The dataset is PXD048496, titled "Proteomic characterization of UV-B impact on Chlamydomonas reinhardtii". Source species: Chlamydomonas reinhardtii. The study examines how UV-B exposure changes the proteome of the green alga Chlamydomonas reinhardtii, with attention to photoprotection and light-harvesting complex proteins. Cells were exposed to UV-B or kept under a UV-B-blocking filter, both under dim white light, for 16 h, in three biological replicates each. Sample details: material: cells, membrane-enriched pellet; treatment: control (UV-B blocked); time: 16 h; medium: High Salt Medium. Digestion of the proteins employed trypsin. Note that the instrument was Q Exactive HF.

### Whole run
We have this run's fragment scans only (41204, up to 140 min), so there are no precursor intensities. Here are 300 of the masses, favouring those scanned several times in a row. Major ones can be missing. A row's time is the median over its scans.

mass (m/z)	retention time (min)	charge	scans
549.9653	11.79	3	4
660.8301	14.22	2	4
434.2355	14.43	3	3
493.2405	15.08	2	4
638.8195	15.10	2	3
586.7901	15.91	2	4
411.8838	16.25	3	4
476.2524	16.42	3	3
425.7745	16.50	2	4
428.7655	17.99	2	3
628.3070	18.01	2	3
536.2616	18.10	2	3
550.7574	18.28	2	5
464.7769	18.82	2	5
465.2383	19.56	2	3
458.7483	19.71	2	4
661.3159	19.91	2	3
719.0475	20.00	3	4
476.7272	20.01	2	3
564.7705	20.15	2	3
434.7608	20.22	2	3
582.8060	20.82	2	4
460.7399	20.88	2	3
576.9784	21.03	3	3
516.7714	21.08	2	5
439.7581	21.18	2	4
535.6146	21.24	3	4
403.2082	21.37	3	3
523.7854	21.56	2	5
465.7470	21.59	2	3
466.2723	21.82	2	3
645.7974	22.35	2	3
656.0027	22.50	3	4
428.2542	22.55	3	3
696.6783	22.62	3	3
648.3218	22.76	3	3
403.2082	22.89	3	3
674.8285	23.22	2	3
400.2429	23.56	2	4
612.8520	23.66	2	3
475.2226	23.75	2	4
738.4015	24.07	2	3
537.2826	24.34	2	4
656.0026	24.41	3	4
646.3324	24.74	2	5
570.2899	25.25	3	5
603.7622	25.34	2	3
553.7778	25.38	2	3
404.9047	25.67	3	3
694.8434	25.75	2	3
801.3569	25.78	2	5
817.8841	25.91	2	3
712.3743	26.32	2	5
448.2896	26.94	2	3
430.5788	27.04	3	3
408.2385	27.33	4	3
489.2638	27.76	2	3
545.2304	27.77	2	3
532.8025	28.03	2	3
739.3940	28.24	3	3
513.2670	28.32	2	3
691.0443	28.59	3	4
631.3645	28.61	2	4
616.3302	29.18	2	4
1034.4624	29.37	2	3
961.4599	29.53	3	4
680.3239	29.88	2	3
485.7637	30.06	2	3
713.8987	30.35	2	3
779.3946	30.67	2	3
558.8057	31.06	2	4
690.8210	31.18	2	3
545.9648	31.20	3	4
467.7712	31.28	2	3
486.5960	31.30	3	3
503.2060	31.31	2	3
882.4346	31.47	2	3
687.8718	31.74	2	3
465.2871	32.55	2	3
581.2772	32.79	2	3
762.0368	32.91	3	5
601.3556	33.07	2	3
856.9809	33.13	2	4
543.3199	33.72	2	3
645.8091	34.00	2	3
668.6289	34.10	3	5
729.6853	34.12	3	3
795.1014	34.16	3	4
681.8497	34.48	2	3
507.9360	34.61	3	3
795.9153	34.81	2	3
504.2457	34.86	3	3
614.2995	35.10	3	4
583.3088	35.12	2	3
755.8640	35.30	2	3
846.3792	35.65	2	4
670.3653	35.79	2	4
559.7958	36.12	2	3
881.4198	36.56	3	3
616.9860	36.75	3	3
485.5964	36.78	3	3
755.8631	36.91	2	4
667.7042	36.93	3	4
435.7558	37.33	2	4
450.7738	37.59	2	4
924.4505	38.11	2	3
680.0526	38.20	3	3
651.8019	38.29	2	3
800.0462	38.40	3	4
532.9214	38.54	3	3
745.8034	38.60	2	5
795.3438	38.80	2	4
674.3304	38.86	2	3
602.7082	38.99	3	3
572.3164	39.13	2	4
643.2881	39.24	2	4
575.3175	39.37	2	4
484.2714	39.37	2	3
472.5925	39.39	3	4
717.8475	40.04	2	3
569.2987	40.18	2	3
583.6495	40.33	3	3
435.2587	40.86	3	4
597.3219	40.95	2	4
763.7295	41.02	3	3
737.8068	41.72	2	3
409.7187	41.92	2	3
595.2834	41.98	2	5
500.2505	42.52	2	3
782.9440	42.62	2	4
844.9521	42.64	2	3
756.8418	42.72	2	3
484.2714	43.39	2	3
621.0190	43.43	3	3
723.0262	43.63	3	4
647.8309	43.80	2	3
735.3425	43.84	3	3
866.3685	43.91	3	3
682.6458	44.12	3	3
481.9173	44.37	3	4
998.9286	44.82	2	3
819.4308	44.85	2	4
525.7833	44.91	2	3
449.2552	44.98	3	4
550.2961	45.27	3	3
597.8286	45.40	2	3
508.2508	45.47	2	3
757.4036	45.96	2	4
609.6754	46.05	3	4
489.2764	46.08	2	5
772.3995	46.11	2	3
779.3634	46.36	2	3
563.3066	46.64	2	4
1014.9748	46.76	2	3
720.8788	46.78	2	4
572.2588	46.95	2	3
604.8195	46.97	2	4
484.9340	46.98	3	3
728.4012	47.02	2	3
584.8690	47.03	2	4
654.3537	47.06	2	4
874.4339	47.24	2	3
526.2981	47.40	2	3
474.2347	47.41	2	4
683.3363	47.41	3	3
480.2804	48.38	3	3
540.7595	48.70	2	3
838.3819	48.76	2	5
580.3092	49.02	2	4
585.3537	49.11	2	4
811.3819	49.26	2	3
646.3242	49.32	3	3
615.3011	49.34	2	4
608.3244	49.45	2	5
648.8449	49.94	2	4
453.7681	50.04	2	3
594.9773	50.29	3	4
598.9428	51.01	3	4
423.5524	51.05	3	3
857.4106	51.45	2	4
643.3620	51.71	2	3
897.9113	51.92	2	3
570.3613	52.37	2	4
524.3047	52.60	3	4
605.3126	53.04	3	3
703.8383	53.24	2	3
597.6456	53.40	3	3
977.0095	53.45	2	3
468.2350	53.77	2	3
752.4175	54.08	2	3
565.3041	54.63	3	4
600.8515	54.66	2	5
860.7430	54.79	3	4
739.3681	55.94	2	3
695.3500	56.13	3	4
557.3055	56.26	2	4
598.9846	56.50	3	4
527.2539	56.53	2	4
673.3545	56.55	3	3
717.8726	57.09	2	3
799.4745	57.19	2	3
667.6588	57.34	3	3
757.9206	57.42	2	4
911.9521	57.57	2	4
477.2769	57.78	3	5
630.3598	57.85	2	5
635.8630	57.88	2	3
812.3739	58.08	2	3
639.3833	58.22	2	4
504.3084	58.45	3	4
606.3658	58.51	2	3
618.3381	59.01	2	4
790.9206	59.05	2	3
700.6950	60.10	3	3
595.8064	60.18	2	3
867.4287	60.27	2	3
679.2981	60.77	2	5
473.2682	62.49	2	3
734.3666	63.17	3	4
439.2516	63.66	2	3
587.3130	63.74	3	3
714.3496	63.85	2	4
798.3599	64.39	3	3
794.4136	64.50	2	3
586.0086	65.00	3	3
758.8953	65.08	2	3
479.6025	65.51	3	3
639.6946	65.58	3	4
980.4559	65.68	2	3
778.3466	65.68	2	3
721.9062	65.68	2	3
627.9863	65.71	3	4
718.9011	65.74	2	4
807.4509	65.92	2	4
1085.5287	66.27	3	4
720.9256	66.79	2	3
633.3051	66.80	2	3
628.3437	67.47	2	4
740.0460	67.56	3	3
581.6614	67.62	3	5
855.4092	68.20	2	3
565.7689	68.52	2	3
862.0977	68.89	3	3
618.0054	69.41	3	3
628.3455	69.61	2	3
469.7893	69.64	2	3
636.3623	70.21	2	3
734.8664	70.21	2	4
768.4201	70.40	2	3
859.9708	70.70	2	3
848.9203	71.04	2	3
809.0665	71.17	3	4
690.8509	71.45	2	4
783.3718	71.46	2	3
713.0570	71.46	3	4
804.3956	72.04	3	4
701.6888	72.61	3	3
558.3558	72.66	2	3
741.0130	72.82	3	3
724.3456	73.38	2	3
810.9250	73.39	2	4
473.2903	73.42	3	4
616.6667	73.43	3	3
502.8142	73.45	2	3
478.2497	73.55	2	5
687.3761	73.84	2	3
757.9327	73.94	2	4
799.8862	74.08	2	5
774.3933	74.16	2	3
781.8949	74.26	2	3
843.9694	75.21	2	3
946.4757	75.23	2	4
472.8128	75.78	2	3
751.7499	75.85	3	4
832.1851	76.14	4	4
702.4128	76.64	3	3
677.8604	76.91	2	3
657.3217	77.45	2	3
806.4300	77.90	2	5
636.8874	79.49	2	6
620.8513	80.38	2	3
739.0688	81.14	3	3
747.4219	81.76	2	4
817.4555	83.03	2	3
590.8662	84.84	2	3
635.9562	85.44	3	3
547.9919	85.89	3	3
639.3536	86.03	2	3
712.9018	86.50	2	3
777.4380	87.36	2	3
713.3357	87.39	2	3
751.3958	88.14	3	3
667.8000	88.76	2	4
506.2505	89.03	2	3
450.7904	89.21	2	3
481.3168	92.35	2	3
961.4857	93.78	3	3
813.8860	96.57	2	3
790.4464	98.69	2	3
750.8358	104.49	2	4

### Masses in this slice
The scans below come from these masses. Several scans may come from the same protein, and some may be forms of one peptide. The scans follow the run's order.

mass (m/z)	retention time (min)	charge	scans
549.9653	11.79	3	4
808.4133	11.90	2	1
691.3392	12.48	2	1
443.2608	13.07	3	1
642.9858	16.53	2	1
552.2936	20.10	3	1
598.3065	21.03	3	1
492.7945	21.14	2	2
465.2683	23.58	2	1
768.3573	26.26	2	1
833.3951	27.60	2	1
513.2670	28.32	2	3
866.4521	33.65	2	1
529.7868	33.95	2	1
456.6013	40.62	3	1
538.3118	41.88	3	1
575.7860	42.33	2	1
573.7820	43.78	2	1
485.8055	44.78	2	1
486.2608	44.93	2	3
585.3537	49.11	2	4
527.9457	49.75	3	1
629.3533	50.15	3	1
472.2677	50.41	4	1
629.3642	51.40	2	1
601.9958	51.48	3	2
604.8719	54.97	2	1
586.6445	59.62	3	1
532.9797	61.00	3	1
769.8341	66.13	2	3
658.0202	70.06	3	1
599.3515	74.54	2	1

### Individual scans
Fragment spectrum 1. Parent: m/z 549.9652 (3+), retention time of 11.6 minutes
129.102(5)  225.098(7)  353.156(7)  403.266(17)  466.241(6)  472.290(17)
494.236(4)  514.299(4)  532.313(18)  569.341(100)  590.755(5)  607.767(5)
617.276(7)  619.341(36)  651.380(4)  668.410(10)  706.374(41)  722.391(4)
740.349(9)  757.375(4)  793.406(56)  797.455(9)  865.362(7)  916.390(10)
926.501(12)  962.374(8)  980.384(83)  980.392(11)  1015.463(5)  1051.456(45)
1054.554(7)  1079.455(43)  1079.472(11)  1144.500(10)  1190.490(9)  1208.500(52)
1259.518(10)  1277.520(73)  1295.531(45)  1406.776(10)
Fragment assignments: [(472.290, "y(4)"), (569.341, "y(5)"), (668.410, "y(6)"), (797.455, "y(7)"), (926.501, "y(8)"), (1054.554, "y(9)"), (225.098, "b(2)"), (353.156, "b(3)"), (466.241, "b(4)"), (722.391, "b(6)"), (651.380, "y(6)-NH3"), (1406.776, "y(12)-NH3")]
Candidates, best first:
1. SHQLKQEEVPPTVR [confident]
Source protein: Phosphoglycerate dehydrogenase (CHLRE_07g344400v5, A0A2K3DKV5)

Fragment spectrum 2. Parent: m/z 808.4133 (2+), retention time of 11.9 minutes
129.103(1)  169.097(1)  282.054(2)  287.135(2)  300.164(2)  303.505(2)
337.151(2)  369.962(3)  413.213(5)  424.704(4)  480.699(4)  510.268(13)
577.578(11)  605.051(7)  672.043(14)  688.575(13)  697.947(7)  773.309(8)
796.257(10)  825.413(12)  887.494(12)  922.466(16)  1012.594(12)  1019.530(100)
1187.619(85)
Fragment assignments: [(825.413, "y(8)"), (413.213, "y(8)++"), (922.466, "y(9)"), (1019.530, "y(10)"), (510.268, "y(10)++"), (1187.619, "y(12)"), (169.097, "int PA"), (287.135, "int TGQ")]
Candidates, best first:
1. AATGQPAPPPPPGSSRQ [fairly confident]
Source protein: Uncharacterized protein (CHLRE_03g203800v5, A8IXF2)

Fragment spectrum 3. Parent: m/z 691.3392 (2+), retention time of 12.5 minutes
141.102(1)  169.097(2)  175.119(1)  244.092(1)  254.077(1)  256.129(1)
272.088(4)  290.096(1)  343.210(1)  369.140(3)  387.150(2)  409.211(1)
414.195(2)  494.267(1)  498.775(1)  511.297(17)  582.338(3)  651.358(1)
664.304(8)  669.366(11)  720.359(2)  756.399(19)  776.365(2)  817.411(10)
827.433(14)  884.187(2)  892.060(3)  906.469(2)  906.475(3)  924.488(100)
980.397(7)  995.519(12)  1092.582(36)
Fragment assignments: [(175.119, "y(1)"), (343.210, "y(3)"), (511.297, "y(5)"), (582.338, "y(6)"), (669.366, "y(7)"), (756.399, "y(8)"), (827.433, "y(9)"), (924.488, "y(10)"), (995.519, "y(11)"), (1092.582, "y(12)"), (290.096, "b(3)"), (387.150, "b(4)"), (494.267, "y(5)-NH3"), (651.358, "y(7)-H2O"), (906.475, "y(10)-H2O"), (272.088, "b(3)-H2O"), (369.140, "b(4)-H2O"), (141.102, "int PA-CO"), (169.097, "int PA"), (256.129, "int SPA"), (414.195, "int PASSA")]
Candidates, best first:
1. (fo)-SSSPAPASSAPAPAR [fairly confident]
Source protein: Uncharacterized protein (CHLRE_10g436550v5, A0A2K3DA85)

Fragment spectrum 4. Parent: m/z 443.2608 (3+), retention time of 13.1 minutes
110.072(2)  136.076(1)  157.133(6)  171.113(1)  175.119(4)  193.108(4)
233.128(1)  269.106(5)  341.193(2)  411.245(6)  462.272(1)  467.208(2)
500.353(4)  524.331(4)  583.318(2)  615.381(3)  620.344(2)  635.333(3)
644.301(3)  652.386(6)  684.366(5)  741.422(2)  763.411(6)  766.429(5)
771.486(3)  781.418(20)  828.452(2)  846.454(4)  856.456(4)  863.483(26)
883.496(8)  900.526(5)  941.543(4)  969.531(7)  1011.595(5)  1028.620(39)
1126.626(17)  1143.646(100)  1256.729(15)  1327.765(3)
Fragment assignments: [(175.119, "y(1)"), (500.353, "y(4)"), (615.381, "y(5)"), (771.486, "y(6)"), (900.526, "y(7)"), (1028.620, "y(8)"), (1143.646, "y(9)"), (1256.729, "y(10)"), (883.496, "y(7)-NH3"), (1011.595, "y(8)-NH3"), (1126.626, "y(9)-NH3"), (157.133, "a(2)"), (1327.765, "parent")]
Candidates, best first:
1. AIDKERDVILR [confident]
Source protein: mitochondrial processing peptidase (CHLRE_12g523850v5, A8J5P7)
Likely also present: HMPTPNQLHVR, 3+, precursor 443.90. Ions: b(2) 269.106, y(3) 411.245, b(4) 467.208, y(4) 524.331, y(5) 652.386, y(6) 766.429, y(7) 863.483

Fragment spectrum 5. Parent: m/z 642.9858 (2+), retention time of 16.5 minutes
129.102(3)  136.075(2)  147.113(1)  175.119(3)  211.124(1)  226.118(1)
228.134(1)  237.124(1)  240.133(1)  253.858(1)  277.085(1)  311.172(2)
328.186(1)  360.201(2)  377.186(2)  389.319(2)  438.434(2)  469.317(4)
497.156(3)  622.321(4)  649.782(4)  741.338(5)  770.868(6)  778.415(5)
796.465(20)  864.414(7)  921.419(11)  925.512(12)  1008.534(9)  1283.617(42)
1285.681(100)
Fragment assignments: no assignments
Candidates, best first: no confident match

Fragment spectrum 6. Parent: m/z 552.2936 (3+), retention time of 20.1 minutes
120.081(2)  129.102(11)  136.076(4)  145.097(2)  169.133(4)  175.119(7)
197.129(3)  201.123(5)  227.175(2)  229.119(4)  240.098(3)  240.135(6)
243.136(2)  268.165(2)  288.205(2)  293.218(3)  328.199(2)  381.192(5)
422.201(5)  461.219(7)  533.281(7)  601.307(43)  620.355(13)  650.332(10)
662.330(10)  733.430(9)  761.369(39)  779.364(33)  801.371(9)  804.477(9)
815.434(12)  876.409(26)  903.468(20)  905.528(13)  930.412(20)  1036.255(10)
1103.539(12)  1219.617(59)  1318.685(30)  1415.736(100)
Fragment assignments: [(175.119, "y(1)"), (601.307, "y(5)"), (1219.617, "y(10)"), (1318.685, "y(11)"), (1415.736, "y(12)"), (240.135, "b(2)"), (169.133, "int PV-CO"), (197.129, "int PV"), (201.123, "int IS"), (120.081, "immonium F")]
Candidates, best first:
1. (pyro)-QKPVISFRDPNSQR [fairly confident]
Source protein: Uncharacterized protein (CHLRE_12g522450v5, A8J5T5)

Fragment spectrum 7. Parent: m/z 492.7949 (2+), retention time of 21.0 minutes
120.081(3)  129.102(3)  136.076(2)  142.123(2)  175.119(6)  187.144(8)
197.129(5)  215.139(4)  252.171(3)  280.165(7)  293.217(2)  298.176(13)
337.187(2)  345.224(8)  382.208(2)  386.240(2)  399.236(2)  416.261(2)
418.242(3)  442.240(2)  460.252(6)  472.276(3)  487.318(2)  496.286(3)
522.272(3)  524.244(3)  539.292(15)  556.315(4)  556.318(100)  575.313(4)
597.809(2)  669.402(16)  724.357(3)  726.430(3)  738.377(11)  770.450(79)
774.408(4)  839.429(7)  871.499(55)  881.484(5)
Fragment assignments: [(175.119, "y(1)"), (345.224, "y(3)"), (556.318, "y(5)"), (669.402, "y(6)"), (770.450, "y(7)"), (871.499, "y(8)"), (215.139, "b(2)"), (442.240, "y(4)-NH3"), (539.292, "y(5)-NH3"), (197.129, "b(2)-H2O"), (298.176, "b(3)-H2O"), (187.144, "a(2)"), (382.208, "int LPNG")]
Candidates, best first:
1. ITTLPNGLR [confident]
Source protein: mitochondrial processing peptidase (CHLRE_12g523850v5, A8J5P7)

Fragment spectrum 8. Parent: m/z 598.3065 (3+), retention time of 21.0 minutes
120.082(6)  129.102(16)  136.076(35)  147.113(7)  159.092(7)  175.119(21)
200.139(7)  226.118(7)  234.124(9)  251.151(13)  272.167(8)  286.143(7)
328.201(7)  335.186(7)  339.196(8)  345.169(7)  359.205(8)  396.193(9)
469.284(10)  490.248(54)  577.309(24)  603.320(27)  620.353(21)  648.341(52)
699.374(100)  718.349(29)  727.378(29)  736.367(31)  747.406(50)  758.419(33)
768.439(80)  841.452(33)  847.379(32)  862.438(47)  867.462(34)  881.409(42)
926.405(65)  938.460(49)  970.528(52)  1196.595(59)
Fragment assignments: [(175.119, "y(1)"), (359.205, "y(3)"), (490.248, "y(4)"), (926.405, "y(8)"), (335.186, "b(6)++"), (768.439, "b(7)"), (136.076, "immonium Y")]
Candidates, best first:
1. TPNRVTVVGYTDMPSR [fairly confident]
Source protein: NAD(P) transhydrogenase, mitochondrial (CHLRE_01g054500v5, A8JCP5)

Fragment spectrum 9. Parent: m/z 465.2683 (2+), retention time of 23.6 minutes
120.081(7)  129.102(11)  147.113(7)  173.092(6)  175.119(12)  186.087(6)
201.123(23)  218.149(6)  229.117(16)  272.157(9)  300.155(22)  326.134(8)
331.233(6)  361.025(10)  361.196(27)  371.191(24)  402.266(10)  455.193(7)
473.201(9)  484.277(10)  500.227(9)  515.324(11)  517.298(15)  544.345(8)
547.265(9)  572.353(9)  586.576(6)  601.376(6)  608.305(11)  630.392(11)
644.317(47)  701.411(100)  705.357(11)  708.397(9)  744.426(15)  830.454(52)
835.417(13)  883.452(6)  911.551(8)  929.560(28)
Fragment assignments: [(147.113, "y(1)"), (218.149, "y(2)"), (331.233, "y(3)"), (402.266, "y(4)"), (517.298, "y(5)"), (701.411, "y(7)"), (830.454, "y(8)"), (229.117, "b(2)"), (300.155, "b(3)"), (129.102, "y(1)-H2O"), (201.123, "a(2)"), (272.157, "a(3)"), (371.191, "int ALDA")]
Candidates, best first:
1. VEALDALAK [confident]
Source protein: protein disulfide-isomerase (CHLRE_01g033550v5, A8HQT1)

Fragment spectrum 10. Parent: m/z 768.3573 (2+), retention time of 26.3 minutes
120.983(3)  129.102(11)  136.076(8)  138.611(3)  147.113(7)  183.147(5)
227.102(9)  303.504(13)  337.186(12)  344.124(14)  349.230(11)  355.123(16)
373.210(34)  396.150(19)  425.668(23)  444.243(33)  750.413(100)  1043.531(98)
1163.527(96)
Fragment assignments: [(147.113, "y(1)"), (373.210, "y(3)"), (444.243, "y(4)"), (355.123, "b(4)"), (129.102, "y(1)-H2O"), (136.076, "immonium Y")]
Candidates, best first:
1. (pyro)-QADGYQM(ox)SLVAPEK [fairly confident]
Source protein: Dynamin-related GTPase (CHLRE_02g079550v5, A0A2K3E0G2)

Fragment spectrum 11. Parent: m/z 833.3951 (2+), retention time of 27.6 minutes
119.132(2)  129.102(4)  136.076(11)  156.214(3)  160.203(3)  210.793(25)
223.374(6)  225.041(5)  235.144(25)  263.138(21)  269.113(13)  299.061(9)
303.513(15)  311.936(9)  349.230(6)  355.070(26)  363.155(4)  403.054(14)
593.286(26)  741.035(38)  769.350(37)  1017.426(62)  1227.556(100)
Fragment assignments: [(269.113, "y(2)"), (263.138, "b(2)"), (1227.556, "b(11)"), (235.144, "a(2)"), (136.076, "immonium Y")]
Candidates, best first:
1. VYLGSESTRSM(ox)GLSY [tentative]
Source protein: Photosystem I iron-sulfur center (psaC, Q00914), if the peptide is right

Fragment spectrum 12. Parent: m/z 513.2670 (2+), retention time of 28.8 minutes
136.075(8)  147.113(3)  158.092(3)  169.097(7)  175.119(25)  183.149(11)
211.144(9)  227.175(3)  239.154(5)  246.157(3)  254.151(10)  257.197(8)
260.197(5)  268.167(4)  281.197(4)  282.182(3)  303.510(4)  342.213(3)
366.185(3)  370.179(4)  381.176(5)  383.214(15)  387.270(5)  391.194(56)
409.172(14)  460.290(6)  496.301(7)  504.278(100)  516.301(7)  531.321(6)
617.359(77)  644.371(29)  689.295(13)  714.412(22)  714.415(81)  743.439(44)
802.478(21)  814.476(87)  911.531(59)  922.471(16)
Fragment assignments: [(175.119, "y(1)"), (391.194, "y(3)"), (504.278, "y(4)"), (617.359, "y(5)"), (714.415, "y(6)"), (409.172, "b(4)"), (158.092, "y(1)-NH3"), (381.176, "a(4)"), (169.097, "int AP"), (227.175, "int LI")]
Candidates, best first:
1. (pyro)-QEAPLITDR [confident]
Source protein: Cytochrome b559 subunit alpha (psbE, P48268)
Likely also present: IPAVQEIVR, 2+, precursor 512.81. Ions: b(2) 211.144, b(3) 282.182, y(3) 387.270, y(5) 644.371, y(6) 743.439, y(7) 814.476, y(8) 911.531

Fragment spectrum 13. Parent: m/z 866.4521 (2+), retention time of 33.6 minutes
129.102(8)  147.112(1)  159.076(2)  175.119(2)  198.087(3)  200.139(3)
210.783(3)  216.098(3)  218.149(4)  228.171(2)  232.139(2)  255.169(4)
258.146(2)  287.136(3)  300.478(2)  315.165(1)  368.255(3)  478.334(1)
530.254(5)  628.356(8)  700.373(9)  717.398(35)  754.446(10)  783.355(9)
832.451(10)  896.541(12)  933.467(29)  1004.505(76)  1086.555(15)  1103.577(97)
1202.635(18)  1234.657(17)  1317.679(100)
Fragment assignments: [(175.119, "y(1)"), (717.398, "y(6)"), (933.467, "y(8)"), (1004.505, "y(9)"), (1103.577, "y(10)"), (1202.635, "y(11)"), (1317.679, "y(12)"), (216.098, "b(3)"), (287.136, "b(4)"), (530.254, "b(6)"), (1086.555, "b(12)"), (700.373, "y(6)-NH3"), (198.087, "b(3)-H2O"), (159.076, "int SA"), (200.139, "int AK"), (315.165, "int AKD")]
Candidates, best first:
1. GSAAKDVVATDANPFLR [confident]
Source protein: mitochondrial processing peptidase (CHLRE_12g523850v5, A8J5P7)

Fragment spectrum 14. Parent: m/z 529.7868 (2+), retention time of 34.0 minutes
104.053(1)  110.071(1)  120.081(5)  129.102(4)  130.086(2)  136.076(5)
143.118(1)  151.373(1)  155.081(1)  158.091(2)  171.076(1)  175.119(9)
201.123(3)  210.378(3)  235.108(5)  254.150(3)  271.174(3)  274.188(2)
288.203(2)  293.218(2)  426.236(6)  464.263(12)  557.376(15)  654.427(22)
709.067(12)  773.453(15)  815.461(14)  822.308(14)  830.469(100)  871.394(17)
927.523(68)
Fragment assignments: [(175.119, "y(1)"), (288.203, "y(2)"), (557.376, "y(5)"), (773.453, "y(7)"), (830.469, "y(8)"), (927.523, "y(9)"), (464.263, "y(9)++"), (158.091, "y(1)-NH3"), (271.174, "y(2)-NH3"), (155.081, "int PG"), (104.053, "immonium M")]
Candidates, best first:
1. MPGSELVGLR [confident]
Source protein: isoleucine--tRNA ligase (CHLRE_16g651750v5, A8J9F3)

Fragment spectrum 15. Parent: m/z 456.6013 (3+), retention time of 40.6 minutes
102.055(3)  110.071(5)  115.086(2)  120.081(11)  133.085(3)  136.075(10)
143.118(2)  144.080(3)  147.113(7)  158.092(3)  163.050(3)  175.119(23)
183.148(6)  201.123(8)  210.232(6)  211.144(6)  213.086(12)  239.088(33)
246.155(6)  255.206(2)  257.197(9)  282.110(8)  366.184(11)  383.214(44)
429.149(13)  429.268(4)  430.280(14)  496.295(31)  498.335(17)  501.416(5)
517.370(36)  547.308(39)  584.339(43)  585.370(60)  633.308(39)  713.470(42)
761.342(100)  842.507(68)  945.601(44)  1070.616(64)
Fragment assignments: [(175.119, "y(1)"), (498.335, "y(4)"), (585.370, "y(5)"), (713.470, "y(6)"), (842.507, "y(7)"), (1070.616, "y(9)"), (584.339, "y(10)++"), (201.123, "b(2)"), (158.092, "y(1)-NH3"), (383.214, "b(7)-H2O++"), (183.148, "int IP-CO"), (211.144, "int IP"), (213.086, "int PD"), (102.055, "immonium E")]
Candidates, best first:
1. SIPDLEKSPLLR [confident]
Source protein: Sugar phosphate transporter domain-containing protein (CHLRE_03g162000v5, A8IFX8)

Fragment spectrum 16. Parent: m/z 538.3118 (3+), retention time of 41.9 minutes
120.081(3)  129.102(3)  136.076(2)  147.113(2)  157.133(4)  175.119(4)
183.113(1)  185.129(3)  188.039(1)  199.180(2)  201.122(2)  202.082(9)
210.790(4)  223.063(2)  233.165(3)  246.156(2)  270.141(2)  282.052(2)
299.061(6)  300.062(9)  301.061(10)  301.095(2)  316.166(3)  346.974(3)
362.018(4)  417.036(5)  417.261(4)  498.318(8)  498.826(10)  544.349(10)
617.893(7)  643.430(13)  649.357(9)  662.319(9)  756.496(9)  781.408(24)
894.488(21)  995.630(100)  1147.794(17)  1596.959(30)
Fragment assignments: [(175.119, "y(1)"), (417.261, "y(3)"), (643.430, "y(5)"), (756.496, "y(6)"), (995.630, "y(9)"), (498.318, "y(9)++"), (202.082, "b(2)"), (157.133, "int AL-CO"), (185.129, "int AL")]
Candidates, best first:
1. SNIVGM(ox)PAALLLNKR [fairly confident]
Source protein: Uncharacterized protein (CHLRE_17g698450v5, A0A2K3CNR2)

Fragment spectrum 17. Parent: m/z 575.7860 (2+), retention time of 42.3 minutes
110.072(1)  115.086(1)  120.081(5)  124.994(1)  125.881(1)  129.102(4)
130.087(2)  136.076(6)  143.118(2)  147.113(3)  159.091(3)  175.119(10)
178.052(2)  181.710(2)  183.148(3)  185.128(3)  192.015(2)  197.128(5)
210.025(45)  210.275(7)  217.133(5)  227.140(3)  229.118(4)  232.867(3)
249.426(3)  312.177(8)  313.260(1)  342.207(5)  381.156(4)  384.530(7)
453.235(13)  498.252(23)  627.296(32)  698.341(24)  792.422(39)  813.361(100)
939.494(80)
Fragment assignments: [(175.119, "y(1)"), (312.177, "y(2)"), (498.252, "y(3)"), (627.296, "y(4)"), (698.341, "y(5)"), (813.361, "y(6)"), (453.235, "b(4)"), (197.128, "a(2)"), (229.118, "int ID"), (110.072, "immonium H"), (159.091, "immonium W")]
Candidates, best first:
1. (pyro)-QLIDAEWHR [confident]
Source protein: Uncharacterized protein (CHLRE_01g024150v5, A8HQ14)

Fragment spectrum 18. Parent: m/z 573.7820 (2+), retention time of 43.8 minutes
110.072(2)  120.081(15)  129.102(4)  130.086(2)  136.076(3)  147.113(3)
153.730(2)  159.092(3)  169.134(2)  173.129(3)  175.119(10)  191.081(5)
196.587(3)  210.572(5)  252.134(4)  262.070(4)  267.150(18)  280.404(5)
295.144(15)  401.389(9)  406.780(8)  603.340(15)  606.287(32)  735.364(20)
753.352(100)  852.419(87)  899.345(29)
Fragment assignments: [(175.119, "y(1)"), (606.287, "y(5)"), (753.352, "y(6)"), (852.419, "y(7)"), (295.144, "b(2)"), (267.150, "a(2)"), (120.081, "immonium F")]
Candidates, best first:
1. FFVFSESQR [confident]
Source protein: Dynamin-related GTPase (CHLRE_02g079550v5, A0A2K3E0G2)

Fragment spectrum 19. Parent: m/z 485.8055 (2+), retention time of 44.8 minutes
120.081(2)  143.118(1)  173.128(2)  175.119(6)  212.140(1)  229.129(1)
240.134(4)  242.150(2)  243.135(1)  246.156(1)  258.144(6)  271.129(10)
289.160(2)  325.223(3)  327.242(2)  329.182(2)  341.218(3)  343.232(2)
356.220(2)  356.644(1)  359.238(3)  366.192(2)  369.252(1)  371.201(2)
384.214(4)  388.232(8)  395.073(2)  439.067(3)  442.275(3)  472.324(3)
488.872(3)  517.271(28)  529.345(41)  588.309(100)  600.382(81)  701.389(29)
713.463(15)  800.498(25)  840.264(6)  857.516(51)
Fragment assignments: [(175.119, "y(1)"), (246.156, "y(2)"), (359.238, "y(3)"), (472.324, "y(4)"), (529.345, "y(5)"), (600.382, "y(6)"), (713.463, "y(7)"), (800.498, "y(8)"), (857.516, "y(9)"), (258.144, "b(3)"), (229.129, "y(2)-NH3"), (240.134, "b(3)-H2O"), (143.118, "a(2)"), (242.150, "int IAG"), (329.182, "int GSIA")]
Candidates, best first:
1. LGSIAGLIAR [confident]
Source protein: V-type proton ATPase subunit a (CHLRE_04g220350v5, A0A2K3DU84)

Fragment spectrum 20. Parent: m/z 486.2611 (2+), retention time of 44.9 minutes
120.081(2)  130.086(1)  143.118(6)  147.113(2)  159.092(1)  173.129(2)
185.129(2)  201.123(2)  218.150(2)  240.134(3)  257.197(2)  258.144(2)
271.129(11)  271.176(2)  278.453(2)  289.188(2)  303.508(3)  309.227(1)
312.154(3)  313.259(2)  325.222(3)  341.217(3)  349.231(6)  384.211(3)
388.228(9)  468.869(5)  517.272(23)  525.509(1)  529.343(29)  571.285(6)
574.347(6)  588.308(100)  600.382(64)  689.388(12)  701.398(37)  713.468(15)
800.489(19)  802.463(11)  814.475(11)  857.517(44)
Fragment assignments: [(147.113, "y(1)"), (218.150, "y(2)"), (289.188, "y(3)"), (588.308, "y(6)"), (130.086, "y(1)-NH3"), (201.123, "y(2)-NH3"), (271.176, "y(3)-H2O"), (240.134, "int AAP")]
Candidates, best first:
1. LQAAPSDAAK [doubtful]
Source protein: Uncharacterized protein (CHLRE_12g526383v5, A0A2K3D4I2), if the peptide is right
Likely also present: LGSIAGLIAR, 2+, precursor 485.81. Ions: b(3) 258.144, y(5) 529.343, y(6) 600.382, y(7) 713.468, y(9) 857.517

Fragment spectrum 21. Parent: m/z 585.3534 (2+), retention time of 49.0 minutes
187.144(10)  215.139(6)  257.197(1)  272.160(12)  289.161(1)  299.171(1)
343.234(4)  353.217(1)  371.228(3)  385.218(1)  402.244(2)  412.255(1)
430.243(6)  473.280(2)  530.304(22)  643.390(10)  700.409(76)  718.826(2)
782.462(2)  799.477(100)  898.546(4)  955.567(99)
Fragment assignments: [(289.161, "y(3)"), (402.244, "y(4)"), (473.280, "y(5)"), (530.304, "y(6)"), (643.390, "y(7)"), (700.409, "y(8)"), (799.477, "y(9)"), (898.546, "y(10)"), (955.567, "y(11)"), (215.139, "b(2)"), (272.160, "b(3)"), (371.228, "b(4)"), (385.218, "y(4)-NH3"), (353.217, "b(4)-H2O"), (187.144, "a(2)"), (343.234, "a(4)"), (299.171, "int GLGA")]
Candidates, best first:
1. TLGVVGLGAIGGR [confident]
Source protein: Phosphoglycerate dehydrogenase (CHLRE_07g344400v5, A0A2K3DKV5)

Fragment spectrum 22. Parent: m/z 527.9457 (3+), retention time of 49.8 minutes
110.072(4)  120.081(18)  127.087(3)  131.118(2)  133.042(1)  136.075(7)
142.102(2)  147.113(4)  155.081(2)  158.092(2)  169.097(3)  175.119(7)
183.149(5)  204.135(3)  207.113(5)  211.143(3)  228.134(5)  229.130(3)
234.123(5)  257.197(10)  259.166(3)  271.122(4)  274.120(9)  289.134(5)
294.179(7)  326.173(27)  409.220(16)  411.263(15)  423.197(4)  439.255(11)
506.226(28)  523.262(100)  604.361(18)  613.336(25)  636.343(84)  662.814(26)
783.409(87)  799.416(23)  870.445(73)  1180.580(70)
Fragment assignments: [(175.119, "y(1)"), (409.220, "y(3)"), (523.262, "y(4)"), (636.343, "y(5)"), (783.409, "y(6)"), (870.445, "y(7)"), (274.120, "b(2)"), (799.416, "b(7)"), (158.092, "y(1)-NH3"), (506.226, "y(4)-NH3"), (228.134, "int LN"), (289.134, "int C(cam)K"), (120.081, "immonium F"), (133.042, "immonium C(cam)")]
Candidates, best first:
1. LC(cam)KPNVSFLNFSR [confident]
Source protein: a variant or close relative of Phosphoglycerate dehydrogenase (CHLRE_07g344400v5, A0A2K3DKV5)

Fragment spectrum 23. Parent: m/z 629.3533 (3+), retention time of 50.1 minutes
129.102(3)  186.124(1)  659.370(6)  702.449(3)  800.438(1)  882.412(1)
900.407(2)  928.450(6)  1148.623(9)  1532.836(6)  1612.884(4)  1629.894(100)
Fragment assignments: [(702.449, "y(6)"), (1148.623, "y(10)"), (1532.836, "y(13)"), (1629.894, "y(14)"), (800.438, "y(7)-NH3"), (1612.884, "y(14)-NH3"), (186.124, "int GK")]
Candidates, best first:
1. AGKPVERPFSDILTSIR [fairly confident]
Source protein: Cytochrome b559 subunit alpha (psbE, P48268)

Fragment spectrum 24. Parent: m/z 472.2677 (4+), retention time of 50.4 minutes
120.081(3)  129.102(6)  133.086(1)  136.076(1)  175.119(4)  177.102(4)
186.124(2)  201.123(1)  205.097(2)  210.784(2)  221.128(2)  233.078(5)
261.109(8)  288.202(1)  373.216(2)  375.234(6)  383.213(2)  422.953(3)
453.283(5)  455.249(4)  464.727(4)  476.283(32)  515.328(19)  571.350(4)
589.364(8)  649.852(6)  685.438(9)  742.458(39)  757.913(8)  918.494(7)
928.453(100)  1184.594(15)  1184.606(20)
Fragment assignments: [(175.119, "y(1)"), (288.202, "y(2)"), (375.234, "y(3)"), (476.283, "y(4)"), (589.364, "y(5)"), (453.283, "b(5)"), (1184.606, "b(11)"), (571.350, "y(5)-H2O"), (757.913, "y(13)-H2O++"), (120.081, "b(3)-H2O++")]
Candidates, best first:
1. AGKPVERPFSDILTSIR [fairly confident]
Source protein: Cytochrome b559 subunit alpha (psbE, P48268)

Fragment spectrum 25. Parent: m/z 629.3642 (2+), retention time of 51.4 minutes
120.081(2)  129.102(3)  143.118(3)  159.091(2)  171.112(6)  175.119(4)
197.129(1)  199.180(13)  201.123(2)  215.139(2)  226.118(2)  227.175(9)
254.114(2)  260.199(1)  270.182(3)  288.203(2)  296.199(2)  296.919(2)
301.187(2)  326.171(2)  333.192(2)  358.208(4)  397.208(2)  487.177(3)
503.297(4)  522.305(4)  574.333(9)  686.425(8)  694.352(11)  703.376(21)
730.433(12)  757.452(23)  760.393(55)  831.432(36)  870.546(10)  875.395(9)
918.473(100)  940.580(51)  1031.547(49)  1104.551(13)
Fragment assignments: [(301.187, "y(3)"), (358.208, "y(4)"), (703.376, "y(7)"), (760.393, "y(8)"), (831.432, "y(9)"), (918.473, "y(10)"), (1031.547, "y(11)"), (227.175, "b(2)"), (129.102, "y(1)-H2O"), (199.180, "a(2)"), (201.123, "int LS"), (226.118, "int AGP"), (120.081, "immonium F")]
Candidates, best first:
1. LLLSAGPFTGGPK [confident]
Source protein: NAD(P) transhydrogenase, mitochondrial (CHLRE_01g054500v5, A8JCP5)

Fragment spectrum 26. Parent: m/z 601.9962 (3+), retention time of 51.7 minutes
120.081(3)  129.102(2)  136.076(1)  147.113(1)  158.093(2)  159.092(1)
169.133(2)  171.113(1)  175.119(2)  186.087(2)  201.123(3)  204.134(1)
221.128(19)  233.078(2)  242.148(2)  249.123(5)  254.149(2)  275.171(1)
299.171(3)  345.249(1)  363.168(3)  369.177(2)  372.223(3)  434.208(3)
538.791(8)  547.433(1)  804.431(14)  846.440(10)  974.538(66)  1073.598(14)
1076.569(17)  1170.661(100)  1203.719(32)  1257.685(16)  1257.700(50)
Fragment assignments: [(147.113, "y(1)"), (204.134, "y(2)"), (275.171, "y(3)"), (372.223, "y(4)"), (804.431, "y(7)"), (974.538, "y(9)"), (1073.598, "y(10)"), (1170.661, "y(11)"), (1257.700, "y(12)"), (249.123, "b(2)"), (363.168, "b(3)"), (434.208, "b(4)"), (129.102, "y(1)-H2O"), (221.128, "a(2)"), (158.093, "int NA-CO"), (171.113, "int GL"), (186.087, "int NA"), (201.123, "int IS"), (254.149, "int PVG"), (299.171, "int NAI"), (120.081, "immonium F")]
Candidates, best first:
1. TFNAISPVGLERFPAGK [confident]
Source protein: Phosphoglycerate dehydrogenase (CHLRE_07g344400v5, A0A2K3DKV5)

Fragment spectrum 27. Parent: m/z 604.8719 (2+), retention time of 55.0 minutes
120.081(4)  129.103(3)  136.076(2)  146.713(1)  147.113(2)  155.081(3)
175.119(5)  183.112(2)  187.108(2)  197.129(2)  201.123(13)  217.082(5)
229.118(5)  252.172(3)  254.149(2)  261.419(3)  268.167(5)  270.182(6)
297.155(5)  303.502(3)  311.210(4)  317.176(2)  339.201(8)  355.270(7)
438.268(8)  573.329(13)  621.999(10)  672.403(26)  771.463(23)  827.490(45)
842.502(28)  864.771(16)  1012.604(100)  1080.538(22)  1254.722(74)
Fragment assignments: [(175.119, "y(1)"), (573.329, "y(5)"), (672.403, "y(6)"), (771.463, "y(7)"), (842.502, "y(8)"), (1012.604, "y(10)"), (197.129, "b(2)"), (254.149, "b(3)"), (438.268, "b(5)"), (155.081, "int PG"), (270.182, "int AVV"), (339.201, "int PGLA")]
Candidates, best first:
1. VPGLAVVIVGER [confident]
Source protein: Uncharacterized protein (CHLRE_17g698450v5, A0A2K3CNR2)

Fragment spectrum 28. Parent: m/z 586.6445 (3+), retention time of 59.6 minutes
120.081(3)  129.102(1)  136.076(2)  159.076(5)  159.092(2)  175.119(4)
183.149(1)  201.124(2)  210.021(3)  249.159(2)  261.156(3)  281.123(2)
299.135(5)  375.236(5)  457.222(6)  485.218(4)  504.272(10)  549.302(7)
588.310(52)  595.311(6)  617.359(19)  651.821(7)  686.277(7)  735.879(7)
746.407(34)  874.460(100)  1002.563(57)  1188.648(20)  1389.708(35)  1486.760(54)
Fragment assignments: [(175.119, "y(1)"), (375.236, "y(3)"), (504.272, "y(4)"), (617.359, "y(5)"), (746.407, "y(6)"), (874.460, "y(7)"), (1002.563, "y(8)"), (1188.648, "y(9)"), (1389.708, "y(11)"), (1486.760, "y(12)"), (159.076, "b(2)"), (735.879, "b(13)++"), (201.124, "int SL"), (281.123, "int PSN-H2O"), (299.135, "int PSN"), (485.218, "int PSNW"), (159.092, "immonium W")]
Candidates, best first:
1. SALPSNWKQELESLR [confident]
Source protein: Uncharacterized protein (CHLRE_10g436550v5, A0A2K3DA85)

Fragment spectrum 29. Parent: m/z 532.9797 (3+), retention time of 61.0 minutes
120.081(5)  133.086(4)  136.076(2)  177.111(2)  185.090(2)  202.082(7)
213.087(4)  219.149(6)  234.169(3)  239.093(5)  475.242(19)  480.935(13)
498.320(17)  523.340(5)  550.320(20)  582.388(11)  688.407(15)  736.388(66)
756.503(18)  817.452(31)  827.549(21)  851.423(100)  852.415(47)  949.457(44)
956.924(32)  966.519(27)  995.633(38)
Against scan 16, the neutral mass is about 16.00 Da lighter. Recurring here: scan 16's b(2), y(6), y(9) and y(9)++.
Fragment assignments: [(756.503, "y(6)"), (827.549, "y(7)"), (995.633, "y(9)"), (498.320, "y(9)++"), (202.082, "b(2)")]
Candidates, best first:
1. SNIVGMPAALLLNKR [fairly confident]
Source protein: Uncharacterized protein (CHLRE_17g698450v5, A0A2K3CNR2)

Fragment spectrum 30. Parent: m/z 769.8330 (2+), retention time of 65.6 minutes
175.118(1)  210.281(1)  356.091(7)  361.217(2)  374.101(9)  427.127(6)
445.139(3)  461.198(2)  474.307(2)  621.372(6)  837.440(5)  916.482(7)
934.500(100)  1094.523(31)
Fragment assignments: [(175.118, "y(1)"), (361.217, "y(3)"), (474.307, "y(4)"), (621.372, "y(5)"), (837.440, "y(7)"), (934.500, "y(8)"), (1094.523, "y(9)"), (374.101, "b(3)"), (445.139, "b(4)"), (916.482, "y(8)-H2O"), (356.091, "b(3)-H2O"), (427.127, "b(4)-H2O")]
Candidates, best first:
1. C(pyrocam)ETAC(cam)PTDFLSVR [leaning]
Source protein: Photosystem I iron-sulfur center (psaC, Q00914), if the peptide is right

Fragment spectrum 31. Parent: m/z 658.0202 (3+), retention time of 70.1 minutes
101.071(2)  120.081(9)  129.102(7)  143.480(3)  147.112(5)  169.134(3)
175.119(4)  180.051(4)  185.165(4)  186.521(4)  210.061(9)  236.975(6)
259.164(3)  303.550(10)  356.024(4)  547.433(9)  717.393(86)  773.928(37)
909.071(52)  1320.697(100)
Fragment assignments: [(147.112, "y(1)"), (1320.697, "y(11)"), (717.393, "y(12)++"), (773.928, "y(13)++"), (129.102, "y(1)-H2O"), (101.071, "a(1)"), (120.081, "immonium F")]
Candidates, best first:
1. QEAPLITDRFNALEQVK [fairly confident]
Source protein: Cytochrome b559 subunit alpha (psbE, P48268)

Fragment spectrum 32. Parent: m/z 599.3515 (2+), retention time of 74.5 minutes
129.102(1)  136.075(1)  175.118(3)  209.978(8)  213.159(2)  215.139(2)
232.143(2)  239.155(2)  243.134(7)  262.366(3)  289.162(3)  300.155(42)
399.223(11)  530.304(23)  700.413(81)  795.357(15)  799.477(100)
Against scan 21, this peptide measures about 28.00 Da heavier. The peaks in common include that scan's y(3), y(6), y(8) and y(9). Shifted by that mass: scan 21's b(2) to 243.134, b(3) to 300.155, b(4) to 399.223.
Fragment assignments: [(175.118, "y(1)"), (232.143, "y(2)"), (289.162, "y(3)"), (530.304, "y(6)"), (700.413, "y(8)"), (799.477, "y(9)"), (243.134, "b(2)"), (300.155, "b(3)"), (399.223, "b(4)"), (215.139, "a(2)")]
Candidates, best first:
1. (fo)-TLGVVGLGAIGGR [fairly confident]
Source protein: Phosphoglycerate dehydrogenase (CHLRE_07g344400v5, A0A2K3DKV5)

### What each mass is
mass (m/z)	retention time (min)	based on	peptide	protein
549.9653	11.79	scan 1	SHQLKQEEVPPTVR	Phosphoglycerate dehydrogenase (A0A2K3DKV5)
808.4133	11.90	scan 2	AATGQPAPPPPPGSSRQ	Uncharacterized protein (A8IXF2)
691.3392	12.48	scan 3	(fo)-SSSPAPASSAPAPAR	Uncharacterized protein (A0A2K3DA85)
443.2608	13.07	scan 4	AIDKERDVILR	mitochondrial processing peptidase (A8J5P7)
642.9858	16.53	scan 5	unassigned	-
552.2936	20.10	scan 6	(pyro)-QKPVISFRDPNSQR	Uncharacterized protein (A8J5T5)
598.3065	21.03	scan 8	TPNRVTVVGYTDMPSR	NAD(P) transhydrogenase, mitochondrial (A8JCP5)
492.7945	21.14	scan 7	ITTLPNGLR	mitochondrial processing peptidase (A8J5P7)
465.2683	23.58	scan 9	VEALDALAK	protein disulfide-isomerase (A8HQT1)
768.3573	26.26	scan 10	(pyro)-QADGYQM(ox)SLVAPEK	Dynamin-related GTPase (A0A2K3E0G2)
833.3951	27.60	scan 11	VYLGSESTRSM(ox)GLSY (uncertain)	psaC, if the peptide is right
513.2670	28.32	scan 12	(pyro)-QEAPLITDR	psbE
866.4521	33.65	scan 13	GSAAKDVVATDANPFLR	mitochondrial processing peptidase (A8J5P7)
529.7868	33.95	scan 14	MPGSELVGLR	isoleucine--tRNA ligase (A8J9F3)
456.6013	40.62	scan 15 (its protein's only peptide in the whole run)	SIPDLEKSPLLR	Sugar phosphate transporter domain-containing protein (A8IFX8) (rests on one peptide)
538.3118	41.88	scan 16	SNIVGM(ox)PAALLLNKR	Uncharacterized protein (A0A2K3CNR2)
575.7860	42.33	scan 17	(pyro)-QLIDAEWHR	Uncharacterized protein (A8HQ14)
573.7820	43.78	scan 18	FFVFSESQR	Dynamin-related GTPase (A0A2K3E0G2)
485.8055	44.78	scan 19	LGSIAGLIAR	V-type proton ATPase subunit a (A0A2K3DU84)
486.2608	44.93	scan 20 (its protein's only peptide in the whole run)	LQAAPSDAAK (only a guess)	Uncharacterized protein (A0A2K3D4I2), if the peptide is right (rests on one peptide)
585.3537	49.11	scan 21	TLGVVGLGAIGGR	Phosphoglycerate dehydrogenase (A0A2K3DKV5)
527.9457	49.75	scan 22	LC(cam)KPNVSFLNFSR	a variant or close relative of Phosphoglycerate dehydrogenase (A0A2K3DKV5)
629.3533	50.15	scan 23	AGKPVERPFSDILTSIR	psbE
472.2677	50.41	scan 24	AGKPVERPFSDILTSIR	psbE
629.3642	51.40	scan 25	LLLSAGPFTGGPK	NAD(P) transhydrogenase, mitochondrial (A8JCP5)
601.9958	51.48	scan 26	TFNAISPVGLERFPAGK	Phosphoglycerate dehydrogenase (A0A2K3DKV5)
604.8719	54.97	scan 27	VPGLAVVIVGER	Uncharacterized protein (A0A2K3CNR2)
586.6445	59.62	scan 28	SALPSNWKQELESLR	Uncharacterized protein (A0A2K3DA85)
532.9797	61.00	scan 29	SNIVGMPAALLLNKR	Uncharacterized protein (A0A2K3CNR2)
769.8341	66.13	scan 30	C(pyrocam)ETAC(cam)PTDFLSVR (uncertain)	psaC, if the peptide is right
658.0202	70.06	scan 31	QEAPLITDRFNALEQVK	psbE
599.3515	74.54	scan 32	(fo)-TLGVVGLGAIGGR	Phosphoglycerate dehydrogenase (A0A2K3DKV5)

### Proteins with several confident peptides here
- Scans 1, 21, 22, 26 and 32: 4 peptides of Phosphoglycerate dehydrogenase (CHLRE_07g344400v5, A0A2K3DKV5) or of its close relatives.
- Scans 3 and 28: 2 peptides of Uncharacterized protein (CHLRE_10g436550v5, A0A2K3DA85). These scans cover residues 120-149 of its 317 residues.
- Scans 4, 7 and 13: 3 peptides of mitochondrial processing peptidase (CHLRE_12g523850v5, A8J5P7). These scans cover residues 22-38, 61-69 and 172-182 of its 495 residues.
- Scans 8 and 25: 2 peptides of NAD(P) transhydrogenase, mitochondrial (CHLRE_01g054500v5, A8JCP5). These scans cover residues 373-388 and 404-416 of its 1094 residues.
- Scans 10 and 18: 2 peptides of Dynamin-related GTPase (CHLRE_02g079550v5, A0A2K3E0G2). These scans cover residues 105-118 and 338-346 of its 868 residues.
- Scans 12, 23, 24 and 31: 3 peptides of Cytochrome b559 subunit alpha (psbE, P48268). These scans cover residues 2-18 and 61-77 of its 82 residues.
- Scans 16, 27 and 29: 2 peptides of Uncharacterized protein (CHLRE_17g698450v5, A0A2K3CNR2). These scans cover residues 57-68 and 194-208 of its 369 residues.